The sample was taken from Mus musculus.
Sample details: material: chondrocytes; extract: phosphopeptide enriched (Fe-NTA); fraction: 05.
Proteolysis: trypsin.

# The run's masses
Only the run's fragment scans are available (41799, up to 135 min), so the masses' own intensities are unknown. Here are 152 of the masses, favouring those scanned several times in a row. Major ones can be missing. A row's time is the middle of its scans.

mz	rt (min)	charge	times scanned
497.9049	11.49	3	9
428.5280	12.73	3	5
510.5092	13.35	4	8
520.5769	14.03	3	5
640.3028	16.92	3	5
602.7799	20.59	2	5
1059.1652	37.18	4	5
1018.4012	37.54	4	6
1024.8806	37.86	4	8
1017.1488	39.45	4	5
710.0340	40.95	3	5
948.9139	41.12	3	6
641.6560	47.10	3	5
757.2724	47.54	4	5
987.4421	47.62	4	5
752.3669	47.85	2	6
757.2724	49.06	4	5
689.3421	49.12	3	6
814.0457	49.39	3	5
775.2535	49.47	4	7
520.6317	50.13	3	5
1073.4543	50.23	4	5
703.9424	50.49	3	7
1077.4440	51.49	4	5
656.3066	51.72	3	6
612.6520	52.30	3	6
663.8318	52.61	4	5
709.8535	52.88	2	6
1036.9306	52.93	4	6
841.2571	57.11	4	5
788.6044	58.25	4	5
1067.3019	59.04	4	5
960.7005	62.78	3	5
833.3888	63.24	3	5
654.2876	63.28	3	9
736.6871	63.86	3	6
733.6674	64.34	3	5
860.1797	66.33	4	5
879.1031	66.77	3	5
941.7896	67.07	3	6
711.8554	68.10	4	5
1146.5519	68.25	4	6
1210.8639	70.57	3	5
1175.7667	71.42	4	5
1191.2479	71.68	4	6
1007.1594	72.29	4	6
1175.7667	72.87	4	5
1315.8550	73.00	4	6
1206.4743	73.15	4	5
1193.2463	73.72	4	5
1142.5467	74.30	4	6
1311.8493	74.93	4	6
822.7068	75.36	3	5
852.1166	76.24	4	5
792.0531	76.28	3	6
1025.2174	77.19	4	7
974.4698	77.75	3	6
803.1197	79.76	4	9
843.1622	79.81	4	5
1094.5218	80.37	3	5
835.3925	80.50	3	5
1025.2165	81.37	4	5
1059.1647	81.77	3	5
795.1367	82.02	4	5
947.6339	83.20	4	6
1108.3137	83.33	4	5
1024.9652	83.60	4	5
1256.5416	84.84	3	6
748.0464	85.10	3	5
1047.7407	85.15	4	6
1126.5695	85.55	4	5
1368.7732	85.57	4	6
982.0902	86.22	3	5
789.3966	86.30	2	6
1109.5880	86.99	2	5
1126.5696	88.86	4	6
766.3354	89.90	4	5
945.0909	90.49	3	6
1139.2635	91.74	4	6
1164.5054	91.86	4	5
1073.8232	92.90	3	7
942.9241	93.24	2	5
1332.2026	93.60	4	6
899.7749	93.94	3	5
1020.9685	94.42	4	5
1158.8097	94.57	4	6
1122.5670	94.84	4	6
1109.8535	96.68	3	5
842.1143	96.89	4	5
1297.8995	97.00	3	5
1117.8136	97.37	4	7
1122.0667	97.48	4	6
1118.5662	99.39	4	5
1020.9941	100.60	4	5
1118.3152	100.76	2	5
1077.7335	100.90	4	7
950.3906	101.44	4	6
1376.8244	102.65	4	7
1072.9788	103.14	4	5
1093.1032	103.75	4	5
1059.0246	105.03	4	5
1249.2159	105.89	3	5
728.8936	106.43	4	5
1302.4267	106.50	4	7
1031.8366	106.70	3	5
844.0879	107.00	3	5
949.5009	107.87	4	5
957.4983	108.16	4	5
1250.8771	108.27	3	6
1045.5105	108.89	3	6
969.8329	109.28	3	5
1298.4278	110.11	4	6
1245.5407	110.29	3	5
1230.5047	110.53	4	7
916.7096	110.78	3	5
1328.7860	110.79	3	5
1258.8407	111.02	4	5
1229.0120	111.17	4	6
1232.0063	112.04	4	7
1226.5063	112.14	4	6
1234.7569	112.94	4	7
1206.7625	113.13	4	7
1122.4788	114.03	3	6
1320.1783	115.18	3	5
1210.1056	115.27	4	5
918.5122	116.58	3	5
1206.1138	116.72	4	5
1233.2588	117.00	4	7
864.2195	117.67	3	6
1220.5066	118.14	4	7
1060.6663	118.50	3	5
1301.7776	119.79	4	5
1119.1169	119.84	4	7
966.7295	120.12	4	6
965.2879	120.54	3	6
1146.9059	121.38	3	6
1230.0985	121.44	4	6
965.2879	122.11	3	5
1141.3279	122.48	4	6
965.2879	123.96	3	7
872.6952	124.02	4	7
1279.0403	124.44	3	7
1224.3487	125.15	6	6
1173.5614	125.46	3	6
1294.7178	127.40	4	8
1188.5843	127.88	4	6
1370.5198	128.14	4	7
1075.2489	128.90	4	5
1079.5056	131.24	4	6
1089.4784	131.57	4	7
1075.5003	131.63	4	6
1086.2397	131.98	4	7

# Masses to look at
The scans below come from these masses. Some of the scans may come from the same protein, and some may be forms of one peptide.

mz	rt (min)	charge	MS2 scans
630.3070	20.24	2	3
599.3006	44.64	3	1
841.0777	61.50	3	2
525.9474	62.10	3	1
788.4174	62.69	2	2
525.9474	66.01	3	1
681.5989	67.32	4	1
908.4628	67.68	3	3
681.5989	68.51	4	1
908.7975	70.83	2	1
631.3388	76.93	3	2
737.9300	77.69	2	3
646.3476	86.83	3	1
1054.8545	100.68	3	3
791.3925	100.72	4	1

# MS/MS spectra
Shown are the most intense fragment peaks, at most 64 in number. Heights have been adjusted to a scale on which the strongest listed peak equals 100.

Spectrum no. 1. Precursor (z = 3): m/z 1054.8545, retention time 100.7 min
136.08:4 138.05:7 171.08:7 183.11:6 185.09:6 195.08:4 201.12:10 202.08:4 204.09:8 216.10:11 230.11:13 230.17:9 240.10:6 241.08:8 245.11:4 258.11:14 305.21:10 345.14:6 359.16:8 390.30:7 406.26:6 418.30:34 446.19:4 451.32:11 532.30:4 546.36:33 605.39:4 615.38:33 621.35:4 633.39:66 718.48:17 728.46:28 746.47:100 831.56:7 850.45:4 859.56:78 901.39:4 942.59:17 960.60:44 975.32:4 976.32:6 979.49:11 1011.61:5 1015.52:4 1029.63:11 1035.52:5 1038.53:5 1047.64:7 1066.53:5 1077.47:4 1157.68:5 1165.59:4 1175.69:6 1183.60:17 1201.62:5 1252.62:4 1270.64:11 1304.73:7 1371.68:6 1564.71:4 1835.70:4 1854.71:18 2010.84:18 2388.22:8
Peak assignments:
ion	m/z
y11	1201.62
b1	418.30
b2	546.36
b3	633.39
b4	746.47
b5	859.56
b6	960.60
b7	1047.64
b8	1175.69
b9	1304.73
y9-H2O	1015.52
y11-H2O	1183.60
y12-H3PO4	1270.64
y13-H3PO4	1371.68
b3-H2O	615.38
b4-H2O	728.46
b6-H2O	942.59
b7-H2O	1029.63
b8-H2O	1157.68
a1	390.30
a3	605.39
a4	718.48
a5	831.56
internal SL-H2O	183.11
internal SL	201.12
internal NS	202.08
internal QS	216.10
internal TQ	230.11
internal QE-H2O	240.10
internal QE	258.11
internal SQE	345.14
internal TQE	359.16
internal TSQE	446.19
whole tag	305.21
Peptide candidates:
1. (+304.21)-LQSLLTSQENSSTTS(+79.97)PARNSLTQEVS (prob. 45%)
2. (+304.21)-LQSLLTSQENSSTTSPARNS(+79.97)LTQEVS (prob. 20%)
3. (+304.21)-LQSLLTSQENSSTTSPARNSLT(+79.97)QEVS (prob. 15%)
4. (+304.21)-LQSLLTSQENSSTTSPARNSLTQEVS(+79.97) (prob. 10%)
Localization is not certain.

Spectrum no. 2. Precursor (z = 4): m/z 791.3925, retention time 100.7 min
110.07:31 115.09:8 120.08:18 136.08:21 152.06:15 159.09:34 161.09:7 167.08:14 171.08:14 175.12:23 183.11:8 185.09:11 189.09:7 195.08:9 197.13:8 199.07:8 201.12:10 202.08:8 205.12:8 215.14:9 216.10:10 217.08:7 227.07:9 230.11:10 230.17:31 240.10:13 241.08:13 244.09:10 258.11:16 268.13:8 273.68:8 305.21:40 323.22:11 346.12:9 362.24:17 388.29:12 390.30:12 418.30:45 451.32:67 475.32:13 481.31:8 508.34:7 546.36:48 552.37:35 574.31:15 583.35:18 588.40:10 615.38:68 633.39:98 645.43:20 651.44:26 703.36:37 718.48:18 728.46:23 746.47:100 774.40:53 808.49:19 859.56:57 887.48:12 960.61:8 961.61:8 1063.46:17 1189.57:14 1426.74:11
Peak assignments:
ion	m/z
y2	205.12
b1	418.30
b2	546.36
b3	633.39
b4	746.47
b5	859.56
b6	960.61
b3-H2O	615.38
b4-H2O	728.46
a1	390.30
a4	718.48
whole tag	305.21
b6 isotope	961.61
Peptide candidates:
1. (+304.21)-LQSLLTS(+79.97)QENSSTTSPARNSLTQEVS (prob. 40%)
2. (+304.21)-LQSLLTSQENSSTTS(+79.97)PARNSLTQEVS (prob. 15%)
3. (+304.21)-LQSLLTSQENSSTTSPARNS(+79.97)LTQEVS (prob. 10%)
4. (+304.21)-LQSLLTSQENSSTTSPARNSLT(+79.97)QEVS (prob. 10%)
Localization is not certain.

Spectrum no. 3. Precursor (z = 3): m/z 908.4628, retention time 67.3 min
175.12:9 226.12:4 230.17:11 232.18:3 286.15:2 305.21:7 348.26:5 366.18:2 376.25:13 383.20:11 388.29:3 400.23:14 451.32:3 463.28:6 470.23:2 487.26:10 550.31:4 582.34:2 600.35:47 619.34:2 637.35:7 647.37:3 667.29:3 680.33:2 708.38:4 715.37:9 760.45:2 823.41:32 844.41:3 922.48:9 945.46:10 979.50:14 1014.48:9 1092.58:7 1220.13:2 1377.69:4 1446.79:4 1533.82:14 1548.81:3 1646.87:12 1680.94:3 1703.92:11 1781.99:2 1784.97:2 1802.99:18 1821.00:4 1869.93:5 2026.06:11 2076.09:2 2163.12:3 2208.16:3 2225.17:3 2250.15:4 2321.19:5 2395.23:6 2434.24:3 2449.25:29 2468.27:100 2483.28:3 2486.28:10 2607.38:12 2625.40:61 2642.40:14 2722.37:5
Peak assignments:
ion	m/z
y1	175.12
y3	400.23
y4	487.26
y5	600.35
y6	715.37
y7	844.41
y8	945.46
b1	376.25
b2	463.28
b3	550.31
b4	637.35
b5	708.38
b6	823.41
b7	922.48
b8	979.50
b9	1092.58
y2-NH3	286.15
y3-NH3	383.20
y4-NH3	470.23
y5-H2O	582.34
y9-H3PO4	1014.48
y10-H3PO4	1446.79
y11-H3PO4	1533.82
y13-H3PO4	1703.92
y14-H3PO4	1802.99
y17-H3PO4	2076.09
y18-H3PO4	2163.12
y19-H3PO4	2250.15
b4-H2O	619.34
b12-H3PO4	1680.94
b13-H3PO4	1781.99
b15-H3PO4	2026.06
a1	348.26
internal PQ	226.12
whole tag	305.21
Peptide candidates:
1. (+304.21)-ASSSADVGISK(+304.21)S(+79.97)TEDLSPQR (prob. 95%)

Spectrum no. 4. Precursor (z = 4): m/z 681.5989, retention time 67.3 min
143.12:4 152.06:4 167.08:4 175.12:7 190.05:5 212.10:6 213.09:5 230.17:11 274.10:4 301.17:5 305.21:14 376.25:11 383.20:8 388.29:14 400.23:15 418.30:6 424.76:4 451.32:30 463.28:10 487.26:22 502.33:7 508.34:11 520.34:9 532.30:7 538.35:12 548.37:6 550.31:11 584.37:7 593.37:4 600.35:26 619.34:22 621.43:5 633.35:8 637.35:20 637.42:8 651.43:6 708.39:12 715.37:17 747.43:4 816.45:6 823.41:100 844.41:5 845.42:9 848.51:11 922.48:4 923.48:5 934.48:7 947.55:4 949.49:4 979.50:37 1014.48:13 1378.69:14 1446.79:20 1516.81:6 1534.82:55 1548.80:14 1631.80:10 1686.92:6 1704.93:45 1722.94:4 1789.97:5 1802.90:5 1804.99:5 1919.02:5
The same neutral mass as scan 3, in a different charge state and at about the same time. Shared peaks include that scan's b7, b8, y1, y3, y4, y5, y6 and y7.
Peak assignments:
ion	m/z
y1	175.12
y3	400.23
y4	487.26
y5	600.35
y6	715.37
y7	844.41
y11	1631.80
b1	376.25
b2	463.28
b3	550.31
b4	637.35
b5	708.39
b6	823.41
b7	922.48
b8	979.50
y3-NH3	383.20
y9-H3PO4	1014.48
y10-H3PO4	1446.79
b3-H2O	532.30
b4-H2O	619.34
internal SAD	274.10
internal SK(+304.21)-H2O	502.33
internal SK(+304.21)	520.34
whole tag	305.21
Peptide candidates:
1. (+304.21)-ASSSADVGISK(+304.21)S(+79.97)TEDLSPQR (prob. 55%)
2. (+304.21)-ASSSADVGISK(+304.21)ST(+79.97)EDLSPQR (prob. 40%)
Localization is not certain.

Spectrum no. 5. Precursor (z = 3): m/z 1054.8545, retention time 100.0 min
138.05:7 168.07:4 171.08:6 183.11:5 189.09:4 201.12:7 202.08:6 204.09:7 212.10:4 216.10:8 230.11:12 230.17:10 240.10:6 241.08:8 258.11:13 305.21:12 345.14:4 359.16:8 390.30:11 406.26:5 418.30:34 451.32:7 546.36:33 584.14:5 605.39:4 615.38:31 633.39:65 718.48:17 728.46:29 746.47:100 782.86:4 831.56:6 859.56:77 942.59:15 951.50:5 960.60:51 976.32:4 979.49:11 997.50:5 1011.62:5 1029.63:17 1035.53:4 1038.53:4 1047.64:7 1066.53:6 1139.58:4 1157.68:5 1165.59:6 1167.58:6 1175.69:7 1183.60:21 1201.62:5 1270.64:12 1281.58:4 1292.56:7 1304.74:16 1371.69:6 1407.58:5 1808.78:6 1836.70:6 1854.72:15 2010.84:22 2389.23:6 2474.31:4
Peak assignments:
ion	m/z
y11	1201.62
b1	418.30
b2	546.36
b3	633.39
b4	746.47
b5	859.56
b6	960.60
b7	1047.64
b8	1175.69
b9	1304.74
y11-H2O	1183.60
y12-H3PO4	1270.64
y13-H3PO4	1371.69
b3-H2O	615.38
b4-H2O	728.46
b6-H2O	942.59
b7-H2O	1029.63
b8-H2O	1157.68
b20-H3PO4	2389.23
a1	390.30
a3	605.39
a4	718.48
a5	831.56
internal TS-H2O	171.08
internal SL-H2O	183.11
internal TS	189.09
internal SL	201.12
internal NS	202.08
internal TQ-H2O	212.10
internal QS	216.10
internal TQ	230.11
internal QE-H2O	240.10
internal QE	258.11
internal SQE	345.14
internal TQE	359.16
whole tag	305.21
Peptide candidates:
1. (+304.21)-LQSLLTSQENSSTTS(+79.97)PARNSLTQEVS (prob. 35%)
2. (+304.21)-LQSLLTSQENSSTTSPARNS(+79.97)LTQEVS (prob. 30%)
3. (+304.21)-LQSLLTSQENSSTTSPARNSLT(+79.97)QEVS (prob. 20%)
Localization is not certain.

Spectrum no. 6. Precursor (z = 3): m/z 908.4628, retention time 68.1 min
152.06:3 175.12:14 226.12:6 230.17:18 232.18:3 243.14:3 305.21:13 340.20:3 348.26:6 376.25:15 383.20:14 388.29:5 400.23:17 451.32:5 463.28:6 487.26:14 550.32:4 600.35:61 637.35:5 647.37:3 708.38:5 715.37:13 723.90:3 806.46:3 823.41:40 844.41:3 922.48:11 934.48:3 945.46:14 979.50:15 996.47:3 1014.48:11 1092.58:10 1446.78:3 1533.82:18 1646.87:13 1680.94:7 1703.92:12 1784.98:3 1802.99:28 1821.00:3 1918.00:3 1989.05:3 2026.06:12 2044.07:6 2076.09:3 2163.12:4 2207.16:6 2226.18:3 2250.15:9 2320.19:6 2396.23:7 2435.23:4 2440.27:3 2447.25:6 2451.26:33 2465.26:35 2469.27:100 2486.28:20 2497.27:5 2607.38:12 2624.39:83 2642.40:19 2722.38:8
Same precursor as scan 3. The peaks in common include that scan's b9, y1, y3, y4, y5, y6, y7 and y8.
Peak assignments:
ion	m/z
y1	175.12
y3	400.23
y4	487.26
y5	600.35
y6	715.37
y7	844.41
y8	945.46
b1	376.25
b2	463.28
b3	550.32
b4	637.35
b5	708.38
b6	823.41
b7	922.48
b8	979.50
b9	1092.58
b11^2	806.46
y3-NH3	383.20
y9-H3PO4	1014.48
y10-H3PO4	1446.78
y10-H3PO4^2	723.90
y11-H3PO4	1533.82
y13-H3PO4	1703.92
y14-H3PO4	1802.99
y15-H3PO4	1918.00
y16-H3PO4	1989.05
y17-H3PO4	2076.09
y18-H3PO4	2163.12
y19-H3PO4	2250.15
b12-H3PO4	1680.94
b15-H3PO4	2026.06
b17-H3PO4	2226.18
a1	348.26
internal PQ	226.12
whole tag	305.21
Peptide candidates:
1. (+304.21)-ASSSADVGISK(+304.21)S(+79.97)TEDLSPQR (prob. 98%)

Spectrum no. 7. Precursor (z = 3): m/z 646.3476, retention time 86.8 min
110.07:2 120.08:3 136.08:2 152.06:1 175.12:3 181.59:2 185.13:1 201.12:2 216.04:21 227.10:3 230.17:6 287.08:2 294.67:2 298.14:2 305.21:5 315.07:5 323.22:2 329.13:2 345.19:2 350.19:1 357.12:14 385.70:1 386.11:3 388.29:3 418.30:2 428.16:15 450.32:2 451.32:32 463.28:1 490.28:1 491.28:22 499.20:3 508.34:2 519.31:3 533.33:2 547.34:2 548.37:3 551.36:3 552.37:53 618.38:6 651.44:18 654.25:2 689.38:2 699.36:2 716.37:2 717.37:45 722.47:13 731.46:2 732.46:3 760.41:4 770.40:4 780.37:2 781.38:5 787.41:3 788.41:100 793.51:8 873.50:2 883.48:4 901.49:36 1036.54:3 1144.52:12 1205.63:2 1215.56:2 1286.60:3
Peak assignments:
ion	m/z
y1	451.32
y2	552.37
y3	651.44
y4	722.47
y5	793.51
y6	1036.54
b2	491.28
b4	717.37
b5	788.41
b6	901.49
b7	1144.52
b8	1215.56
b9	1286.60
b4-H2O	699.36
b5-H2O	770.40
b6-H2O	883.48
a2	463.28
a4	689.38
a5	760.41
a6	873.50
internal AL	185.13
internal VT	201.12
internal EP	227.10
internal Y(+79.97)A-CO	287.08
internal PEA	298.14
internal Y(+79.97)A	315.07
internal LY(+79.97)-CO	329.13
internal LY(+79.97)	357.12
internal Y(+79.97)AA	386.11
internal ALY(+79.97)	428.16
internal ALY(+79.97)A	499.20
internal PEALY(+79.97)	654.25
imm Y	136.08
imm Y(ph)	216.04
whole tag	305.21
Peptide candidates:
1. (+304.21)-GEPEALY(+79.97)AAVTK(+304.21) (prob. 99%)

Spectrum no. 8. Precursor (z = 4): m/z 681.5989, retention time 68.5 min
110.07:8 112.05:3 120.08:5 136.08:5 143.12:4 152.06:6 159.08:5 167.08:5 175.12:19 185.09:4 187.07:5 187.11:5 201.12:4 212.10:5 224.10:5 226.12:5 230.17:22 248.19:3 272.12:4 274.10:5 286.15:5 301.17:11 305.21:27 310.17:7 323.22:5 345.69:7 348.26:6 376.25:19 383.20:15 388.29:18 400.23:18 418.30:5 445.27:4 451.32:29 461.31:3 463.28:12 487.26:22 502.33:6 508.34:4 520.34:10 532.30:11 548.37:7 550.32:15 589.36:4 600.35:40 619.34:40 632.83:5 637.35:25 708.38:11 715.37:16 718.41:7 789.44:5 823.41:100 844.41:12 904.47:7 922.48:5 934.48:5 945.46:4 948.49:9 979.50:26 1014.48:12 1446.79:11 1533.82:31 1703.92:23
Same neutral mass as scan 3, at another charge. The peaks in common include scan 3's b8, y1, y3, y4, y5, y6, y7 and y8.
Peak assignments:
ion	m/z
y1	175.12
y3	400.23
y4	487.26
y5	600.35
y6	715.37
y7	844.41
y8	945.46
b1	376.25
b2	463.28
b3	550.32
b4	637.35
b5	708.38
b6	823.41
b7	922.48
b8	979.50
y2-NH3	286.15
y3-NH3	383.20
y9-H3PO4	1014.48
y10-H3PO4	1446.79
y11-H3PO4	1533.82
y13-H3PO4	1703.92
b2-H2O	445.27
b3-H2O	532.30
b4-H2O	619.34
b7-H2O	904.47
a1	348.26
internal SA	159.08
internal SP-H2O	167.08
internal SP	185.09
internal AD	187.07
internal IS	201.12
internal PQ	226.12
internal DVG	272.12
internal SAD	274.10
internal SK(+304.21)-H2O	502.33
internal SK(+304.21)	520.34
whole tag	305.21
Peptide candidates:
1. (+304.21)-ASSSADVGISK(+304.21)S(+79.97)TEDLSPQR (prob. 90%)
2. (+304.21)-ASSSADVGIS(+79.97)K(+304.21)STEDLSPQR (prob. 5%)
Localization is not certain.

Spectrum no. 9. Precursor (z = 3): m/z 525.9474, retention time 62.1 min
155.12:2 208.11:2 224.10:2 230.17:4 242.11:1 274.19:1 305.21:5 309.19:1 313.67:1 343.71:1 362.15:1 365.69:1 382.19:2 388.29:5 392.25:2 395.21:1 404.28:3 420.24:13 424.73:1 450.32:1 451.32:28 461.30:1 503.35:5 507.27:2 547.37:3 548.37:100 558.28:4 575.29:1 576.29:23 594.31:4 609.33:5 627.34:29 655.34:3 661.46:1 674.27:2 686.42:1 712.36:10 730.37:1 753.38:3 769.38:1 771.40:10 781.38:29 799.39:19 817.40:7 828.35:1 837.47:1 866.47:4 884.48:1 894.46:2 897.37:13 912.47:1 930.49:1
Peak assignments:
ion	m/z
y1	451.32
y2	548.37
y3	661.46
b1	420.24
b2	507.27
b3	674.27
b5	828.35
b3-H3PO4	576.29
b5-H3PO4	730.37
b6-H3PO4	817.40
b6-H2O	897.37
b7-H3PO4	930.49
a1	392.25
internal PGS-H2O	224.10
internal PGS	242.11
whole tag	305.21
Peptide candidates:
1. (+304.21)-DSS(+79.97)PGSLPK(+304.21) (prob. 98%)

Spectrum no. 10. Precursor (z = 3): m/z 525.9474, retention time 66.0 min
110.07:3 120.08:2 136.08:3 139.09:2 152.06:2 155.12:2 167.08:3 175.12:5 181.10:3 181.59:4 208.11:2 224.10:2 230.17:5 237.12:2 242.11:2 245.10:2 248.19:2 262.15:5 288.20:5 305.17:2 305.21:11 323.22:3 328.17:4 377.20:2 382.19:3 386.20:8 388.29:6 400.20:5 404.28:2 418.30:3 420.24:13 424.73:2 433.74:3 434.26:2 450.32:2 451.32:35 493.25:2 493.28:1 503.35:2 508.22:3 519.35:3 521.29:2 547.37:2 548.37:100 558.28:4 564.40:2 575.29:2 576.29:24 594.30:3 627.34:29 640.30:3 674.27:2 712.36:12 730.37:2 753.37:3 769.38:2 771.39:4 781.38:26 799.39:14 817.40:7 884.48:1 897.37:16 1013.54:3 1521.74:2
Same precursor as scan 9, but 4 min later. The peaks in common include that scan's b1, b3, y1 and y2.
Peak assignments:
ion	m/z
y1	451.32
y2	548.37
y8^3	386.20
b1	420.24
b3	674.27
b3-H3PO4	576.29
b5-H3PO4	730.37
b6-H3PO4	817.40
b6-H2O	897.37
internal PGS-H2O	224.10
internal PGS	242.11
whole tag	305.21
Peptide candidates:
1. (+304.21)-DSS(+79.97)PGSLPK(+304.21) (prob. 75%)
2. (+304.21)-DS(+79.97)SPGSLPK(+304.21) (prob. 20%)
Localization is not certain.

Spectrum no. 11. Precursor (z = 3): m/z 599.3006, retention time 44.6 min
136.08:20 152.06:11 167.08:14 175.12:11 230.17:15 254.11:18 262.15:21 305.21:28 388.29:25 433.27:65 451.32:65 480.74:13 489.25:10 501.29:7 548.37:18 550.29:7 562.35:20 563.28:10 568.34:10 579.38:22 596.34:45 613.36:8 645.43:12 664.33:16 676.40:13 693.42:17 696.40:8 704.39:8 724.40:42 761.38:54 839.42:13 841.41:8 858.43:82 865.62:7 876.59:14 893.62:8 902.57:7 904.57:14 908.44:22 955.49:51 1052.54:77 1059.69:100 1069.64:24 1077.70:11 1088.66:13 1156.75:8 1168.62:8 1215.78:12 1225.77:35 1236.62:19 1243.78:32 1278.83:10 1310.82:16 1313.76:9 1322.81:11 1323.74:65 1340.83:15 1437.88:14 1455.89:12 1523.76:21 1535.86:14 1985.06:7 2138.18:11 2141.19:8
Peak assignments:
ion	m/z
y1	451.32
y2	579.38
y3	693.42
b1	433.27
b2	596.34
b3	724.40
b4	839.42
y2-NH3	562.35
y3-NH3	676.40
b5-H3PO4	908.44
a2	568.34
a3	696.40
imm Y	136.08
whole tag	305.21
Peptide candidates:
1. (+304.21)-QYQDS(+79.97)PNQK(+304.21) (prob. 99%)

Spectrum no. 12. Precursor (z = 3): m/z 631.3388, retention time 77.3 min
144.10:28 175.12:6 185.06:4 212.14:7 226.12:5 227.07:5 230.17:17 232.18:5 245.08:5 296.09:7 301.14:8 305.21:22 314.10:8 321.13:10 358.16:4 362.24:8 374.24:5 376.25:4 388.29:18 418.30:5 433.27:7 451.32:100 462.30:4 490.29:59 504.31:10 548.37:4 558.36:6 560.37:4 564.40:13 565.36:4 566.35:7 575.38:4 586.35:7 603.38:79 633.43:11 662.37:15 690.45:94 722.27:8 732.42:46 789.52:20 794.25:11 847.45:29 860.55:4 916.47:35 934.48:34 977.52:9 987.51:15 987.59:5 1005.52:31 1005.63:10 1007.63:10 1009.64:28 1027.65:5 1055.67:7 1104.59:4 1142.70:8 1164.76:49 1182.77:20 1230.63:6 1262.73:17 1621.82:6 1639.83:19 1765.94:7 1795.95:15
Peak assignments:
ion	m/z
y1	451.32
y2	564.40
b1	362.24
b2	490.29
b3	603.38
b4	732.42
b5	847.45
b6	934.48
b7	1005.52
b8	1104.59
y3-H3PO4	633.43
y4-H3PO4	690.45
y5-H3PO4	789.52
y6-H3PO4	860.55
b3-NH3	586.35
b6-H2O	916.47
b7-H2O	987.51
b10-H3PO4	1230.63
a2	462.30
a3	575.38
a7	977.52
internal ED-H2O	227.07
internal ED	245.08
internal LED	358.16
whole tag	305.21
Peptide candidates:
1. (+304.21)-GQLEDSAVGS(+79.97)LK(+304.21) (prob. 99%)

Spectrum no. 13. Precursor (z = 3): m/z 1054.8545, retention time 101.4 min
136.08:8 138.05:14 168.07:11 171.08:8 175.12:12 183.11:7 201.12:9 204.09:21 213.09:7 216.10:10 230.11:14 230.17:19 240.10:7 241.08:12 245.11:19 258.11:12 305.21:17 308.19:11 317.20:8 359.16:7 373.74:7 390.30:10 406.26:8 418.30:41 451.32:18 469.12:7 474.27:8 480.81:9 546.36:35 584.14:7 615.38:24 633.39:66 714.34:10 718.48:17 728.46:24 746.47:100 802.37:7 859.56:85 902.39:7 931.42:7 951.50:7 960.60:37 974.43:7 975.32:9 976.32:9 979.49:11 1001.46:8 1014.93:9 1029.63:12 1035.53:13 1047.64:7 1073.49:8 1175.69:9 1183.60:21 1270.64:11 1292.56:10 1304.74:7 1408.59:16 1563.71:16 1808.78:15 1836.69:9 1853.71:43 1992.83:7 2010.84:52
Peak assignments:
ion	m/z
b1	418.30
b2	546.36
b3	633.39
b4	746.47
b5	859.56
b6	960.60
b7	1047.64
b8	1175.69
b9	1304.74
y11-H3PO4	1183.60
y12-H3PO4	1270.64
b3-H2O	615.38
b4-H2O	728.46
b7-H2O	1029.63
a1	390.30
a4	718.48
internal SL-H2O	183.11
internal SL	201.12
internal QS	216.10
internal TQ	230.11
internal QE-H2O	240.10
internal QE	258.11
internal TQE	359.16
whole tag	305.21
Peptide candidates:
1. (+304.21)-LQSLLTSQENSSTTSPARNS(+79.97)LTQEVS (prob. 40%)
2. (+304.21)-LQSLLTSQENSSTTSPARNSLT(+79.97)QEVS (prob. 30%)
3. (+304.21)-LQSLLTSQENSSTTS(+79.97)PARNSLTQEVS (prob. 15%)
Localization is not certain.

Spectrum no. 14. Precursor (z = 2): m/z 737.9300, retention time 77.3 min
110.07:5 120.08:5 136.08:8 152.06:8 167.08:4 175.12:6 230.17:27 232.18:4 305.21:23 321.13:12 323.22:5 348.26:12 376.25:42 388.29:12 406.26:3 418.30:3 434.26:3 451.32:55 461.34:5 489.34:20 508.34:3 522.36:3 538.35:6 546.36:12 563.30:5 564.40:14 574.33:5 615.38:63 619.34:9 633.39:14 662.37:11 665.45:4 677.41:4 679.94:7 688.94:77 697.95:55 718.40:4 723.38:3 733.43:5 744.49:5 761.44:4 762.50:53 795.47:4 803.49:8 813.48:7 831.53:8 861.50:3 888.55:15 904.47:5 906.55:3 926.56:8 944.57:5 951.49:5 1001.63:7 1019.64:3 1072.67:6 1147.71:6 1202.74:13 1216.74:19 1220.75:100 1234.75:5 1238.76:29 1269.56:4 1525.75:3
Peak assignments:
ion	m/z
y1	451.32
y2	564.40
y3	665.45
y4	762.50
b1	376.25
b2	489.34
b3	546.36
y4-H2O	744.49
y5-H3PO4	831.53
y6-H3PO4	888.55
y7-H3PO4	1001.63
b4-H3PO4	615.38
b6-H3PO4	813.48
b7-H3PO4	926.56
a1	348.26
a2	461.34
prec-H3PO4^2	688.94
whole tag	305.21
Peptide candidates:
1. (+304.21)-ALGS(+79.97)PTLK(+304.21) (prob. 99%)

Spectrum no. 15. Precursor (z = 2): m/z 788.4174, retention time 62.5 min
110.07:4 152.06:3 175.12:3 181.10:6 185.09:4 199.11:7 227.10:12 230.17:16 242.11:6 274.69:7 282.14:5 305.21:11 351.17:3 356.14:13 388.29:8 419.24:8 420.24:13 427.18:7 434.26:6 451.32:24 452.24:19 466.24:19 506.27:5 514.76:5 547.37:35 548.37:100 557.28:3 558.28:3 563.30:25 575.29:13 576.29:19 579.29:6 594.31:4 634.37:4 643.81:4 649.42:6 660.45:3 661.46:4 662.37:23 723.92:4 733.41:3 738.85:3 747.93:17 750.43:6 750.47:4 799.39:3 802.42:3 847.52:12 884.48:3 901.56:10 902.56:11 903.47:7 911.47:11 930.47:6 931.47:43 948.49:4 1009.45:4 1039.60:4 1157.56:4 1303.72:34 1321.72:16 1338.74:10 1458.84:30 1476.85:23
Same neutral mass as scan 9, at another charge and at about the same time. Shared peaks include scan 9's b1, y1, y2 and y3.
Peak assignments:
ion	m/z
y1	451.32
y2	548.37
y3	661.46
y6	902.56
b1	420.24
b3-H3PO4	576.29
internal PGS	242.11
whole tag	305.21
Peptide candidates:
1. (+304.21)-DSS(+79.97)PGSLPK(+304.21) (prob. 85%)
2. (+304.21)-DS(+79.97)SPGSLPK(+304.21) (prob. 10%)
Localization is not certain.

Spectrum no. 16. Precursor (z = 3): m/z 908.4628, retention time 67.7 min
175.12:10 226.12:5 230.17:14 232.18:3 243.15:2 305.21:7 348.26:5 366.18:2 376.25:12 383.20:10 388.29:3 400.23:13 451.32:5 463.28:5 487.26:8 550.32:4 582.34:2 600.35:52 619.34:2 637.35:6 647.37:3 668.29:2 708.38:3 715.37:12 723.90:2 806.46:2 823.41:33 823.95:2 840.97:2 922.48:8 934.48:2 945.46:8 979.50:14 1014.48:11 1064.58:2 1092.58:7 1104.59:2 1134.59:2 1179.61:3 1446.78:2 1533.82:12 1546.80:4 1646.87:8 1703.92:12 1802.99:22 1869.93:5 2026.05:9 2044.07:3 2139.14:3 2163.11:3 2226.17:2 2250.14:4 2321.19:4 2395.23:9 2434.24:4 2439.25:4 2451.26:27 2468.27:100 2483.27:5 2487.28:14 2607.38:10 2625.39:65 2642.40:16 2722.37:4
Same precursor as scan 3 and at about the same time. Shared peaks include scan 3's b8, b9, y1, y3, y4, y5, y6 and y8.
Peak assignments:
ion	m/z
y1	175.12
y3	400.23
y4	487.26
y5	600.35
y6	715.37
y8	945.46
b1	376.25
b2	463.28
b3	550.32
b4	637.35
b5	708.38
b6	823.41
b7	922.48
b8	979.50
b9	1092.58
b10	1179.61
b11^2	806.46
y3-NH3	383.20
y5-H2O	582.34
y9-H3PO4	1014.48
y10-H3PO4	1446.78
y10-H3PO4^2	723.90
y11-H3PO4	1533.82
y12-H3PO4^2	823.95
y13-H3PO4	1703.92
y14-H3PO4	1802.99
y18-H3PO4	2163.11
y19-H3PO4	2250.14
b4-H2O	619.34
b12-H3PO4^2	840.97
b15-H3PO4	2026.05
b16-H3PO4	2139.14
b17-H3PO4	2226.17
a1	348.26
a9	1064.58
internal PQ	226.12
whole tag	305.21
Peptide candidates:
1. (+304.21)-ASSSADVGISK(+304.21)S(+79.97)TEDLSPQR (prob. 99%)

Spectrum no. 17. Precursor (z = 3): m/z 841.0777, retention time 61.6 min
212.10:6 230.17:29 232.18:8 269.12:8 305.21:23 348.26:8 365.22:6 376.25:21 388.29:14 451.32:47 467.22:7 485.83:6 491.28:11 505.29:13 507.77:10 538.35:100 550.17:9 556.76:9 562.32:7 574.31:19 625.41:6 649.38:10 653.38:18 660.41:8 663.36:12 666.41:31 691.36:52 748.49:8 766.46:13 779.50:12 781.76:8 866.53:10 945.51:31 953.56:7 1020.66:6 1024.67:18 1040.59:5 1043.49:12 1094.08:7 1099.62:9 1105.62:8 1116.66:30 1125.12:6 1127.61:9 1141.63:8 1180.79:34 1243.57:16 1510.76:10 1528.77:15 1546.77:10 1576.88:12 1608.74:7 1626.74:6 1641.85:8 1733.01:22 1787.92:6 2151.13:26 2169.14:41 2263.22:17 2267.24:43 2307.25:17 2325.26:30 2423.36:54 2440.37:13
Peak assignments:
ion	m/z
y1	451.32
y2	538.35
y3	666.41
y4	779.50
y5	866.53
y6	953.56
y7	1040.59
y8	1141.63
b3	660.41
b6	1043.49
y3-NH3	649.38
y8-H2O^2	562.32
b4-H3PO4^2	365.22
b6-H3PO4	945.51
b7-H3PO4^2	556.76
whole tag	305.21
Peptide candidates:
1. (+304.21)-RAQS(+79.97)TDS(+79.97)LGTSSSLQSK(+304.21) (prob. 95%)

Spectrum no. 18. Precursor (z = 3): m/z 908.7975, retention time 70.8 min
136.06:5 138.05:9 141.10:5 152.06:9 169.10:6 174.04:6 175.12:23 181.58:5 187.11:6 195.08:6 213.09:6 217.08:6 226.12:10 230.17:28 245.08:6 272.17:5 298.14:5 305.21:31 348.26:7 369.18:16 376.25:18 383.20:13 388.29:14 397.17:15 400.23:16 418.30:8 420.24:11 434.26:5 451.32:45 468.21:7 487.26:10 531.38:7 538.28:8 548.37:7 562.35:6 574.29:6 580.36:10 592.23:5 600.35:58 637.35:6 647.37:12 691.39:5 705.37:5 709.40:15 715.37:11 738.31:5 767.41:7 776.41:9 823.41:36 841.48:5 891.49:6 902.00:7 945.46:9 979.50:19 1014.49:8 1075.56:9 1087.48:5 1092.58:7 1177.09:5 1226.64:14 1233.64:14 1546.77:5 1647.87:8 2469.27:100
Peak assignments:
ion	m/z
y1	175.12
y3	400.23
y4	487.26
y5	600.35
y6	715.37
y8	945.46
b1	376.25
b4	637.35
b6	823.41
b8	979.50
b9	1092.58
y3-NH3	383.20
y9-H3PO4	1014.49
y11-H3PO4^2	767.41
y14-H3PO4^2	902.00
b13-H3PO4^2	891.49
a1	348.26
whole tag	305.21
Peptide candidates:
1. (+304.21)-ASSSADVGISK(+304.21)S(+79.97)TEDLSPQR picked at isotope +1 (prob. 80%)
2. (+304.21)-ASSSADVGIS(+79.97)K(+304.21)STEDLSPQR picked at isotope +1 (prob. 15%)
Localization is not certain.

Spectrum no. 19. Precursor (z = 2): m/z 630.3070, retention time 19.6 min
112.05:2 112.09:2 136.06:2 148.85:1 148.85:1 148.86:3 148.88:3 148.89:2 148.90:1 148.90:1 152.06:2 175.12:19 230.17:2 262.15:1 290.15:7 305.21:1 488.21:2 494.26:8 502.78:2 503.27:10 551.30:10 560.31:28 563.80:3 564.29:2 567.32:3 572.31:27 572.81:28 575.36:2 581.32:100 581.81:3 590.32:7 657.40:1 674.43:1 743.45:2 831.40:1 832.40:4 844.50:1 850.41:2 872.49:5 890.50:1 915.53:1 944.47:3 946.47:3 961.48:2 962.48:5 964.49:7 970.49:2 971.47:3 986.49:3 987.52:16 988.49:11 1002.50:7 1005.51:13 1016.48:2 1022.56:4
Peak assignments:
ion	m/z
y1	175.12
y2	290.15
b2	575.36
b3	674.43
y4-H3PO4	488.21
b3-NH3	657.40
b4-H3PO4	743.45
b5-H3PO4	872.49
b6-H3PO4	987.52
b6-H3PO4^2	494.26
prec-H3PO4^2	581.32
imm R-NH3	112.09
whole tag	305.21
Peptide candidates:
1. (+304.21)-NRVS(+79.97)EDR (prob. 99%)

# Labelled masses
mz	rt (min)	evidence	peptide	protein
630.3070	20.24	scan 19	(+304.21)-NRVS(+79.97)EDR	Ddx20
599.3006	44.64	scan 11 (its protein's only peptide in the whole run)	(+304.21)-QYQDS(+79.97)PNQK(+304.21)	Dcp2 (rests on one peptide)
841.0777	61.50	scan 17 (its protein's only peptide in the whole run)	(+304.21)-RAQS(+79.97)TDS(+79.97)LGTSSSLQSK(+304.21)	Rabep1 (rests on one peptide)
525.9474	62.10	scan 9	(+304.21)-DSS(+79.97)PGSLPK(+304.21)	Ddx20
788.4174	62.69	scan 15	(+304.21)-DSS(+79.97)PGSLPK(+304.21) (site uncertain)	Ddx20
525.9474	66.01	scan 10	(+304.21)-DSS(+79.97)PGSLPK(+304.21) (site uncertain)	Ddx20
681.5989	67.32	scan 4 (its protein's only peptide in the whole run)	(+304.21)-ASSSADVGISK(+304.21)S(+79.97)TEDLSPQR (site uncertain)	Erbin (rests on one peptide)
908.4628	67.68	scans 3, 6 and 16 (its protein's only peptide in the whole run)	(+304.21)-ASSSADVGISK(+304.21)S(+79.97)TEDLSPQR	Erbin (rests on one peptide)
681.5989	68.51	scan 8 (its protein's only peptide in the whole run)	(+304.21)-ASSSADVGISK(+304.21)S(+79.97)TEDLSPQR (site uncertain)	Erbin (rests on one peptide)
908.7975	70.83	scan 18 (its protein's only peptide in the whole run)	(+304.21)-ASSSADVGISK(+304.21)S(+79.97)TEDLSPQR picked at isotope +1 (site uncertain)	Erbin (rests on one peptide)
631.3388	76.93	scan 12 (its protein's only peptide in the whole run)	(+304.21)-GQLEDSAVGS(+79.97)LK(+304.21)	Snx16 (rests on one peptide)
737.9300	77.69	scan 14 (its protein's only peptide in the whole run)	(+304.21)-ALGS(+79.97)PTLK(+304.21)	Fam110b (rests on one peptide)
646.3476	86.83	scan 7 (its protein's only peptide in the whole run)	(+304.21)-GEPEALY(+79.97)AAVTK(+304.21)	Itsn2 (rests on one peptide)
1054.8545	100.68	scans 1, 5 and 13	(+304.21)-LQSLLTSQENSSTTS(+79.97)PARNSLTQEVS (site uncertain)	Cr1l
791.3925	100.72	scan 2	(+304.21)-LQSLLTS(+79.97)QENSSTTSPARNSLTQEVS (only a guess)	Cr1l, if the peptide is right

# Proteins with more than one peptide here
- Scans 9, 10, 15 and 19: 2 peptides of Probable ATP-dependent RNA helicase DDX20 (Ddx20, Q9JJY4). These scans cover residues 567-575 and 634-640 of its 825 residues.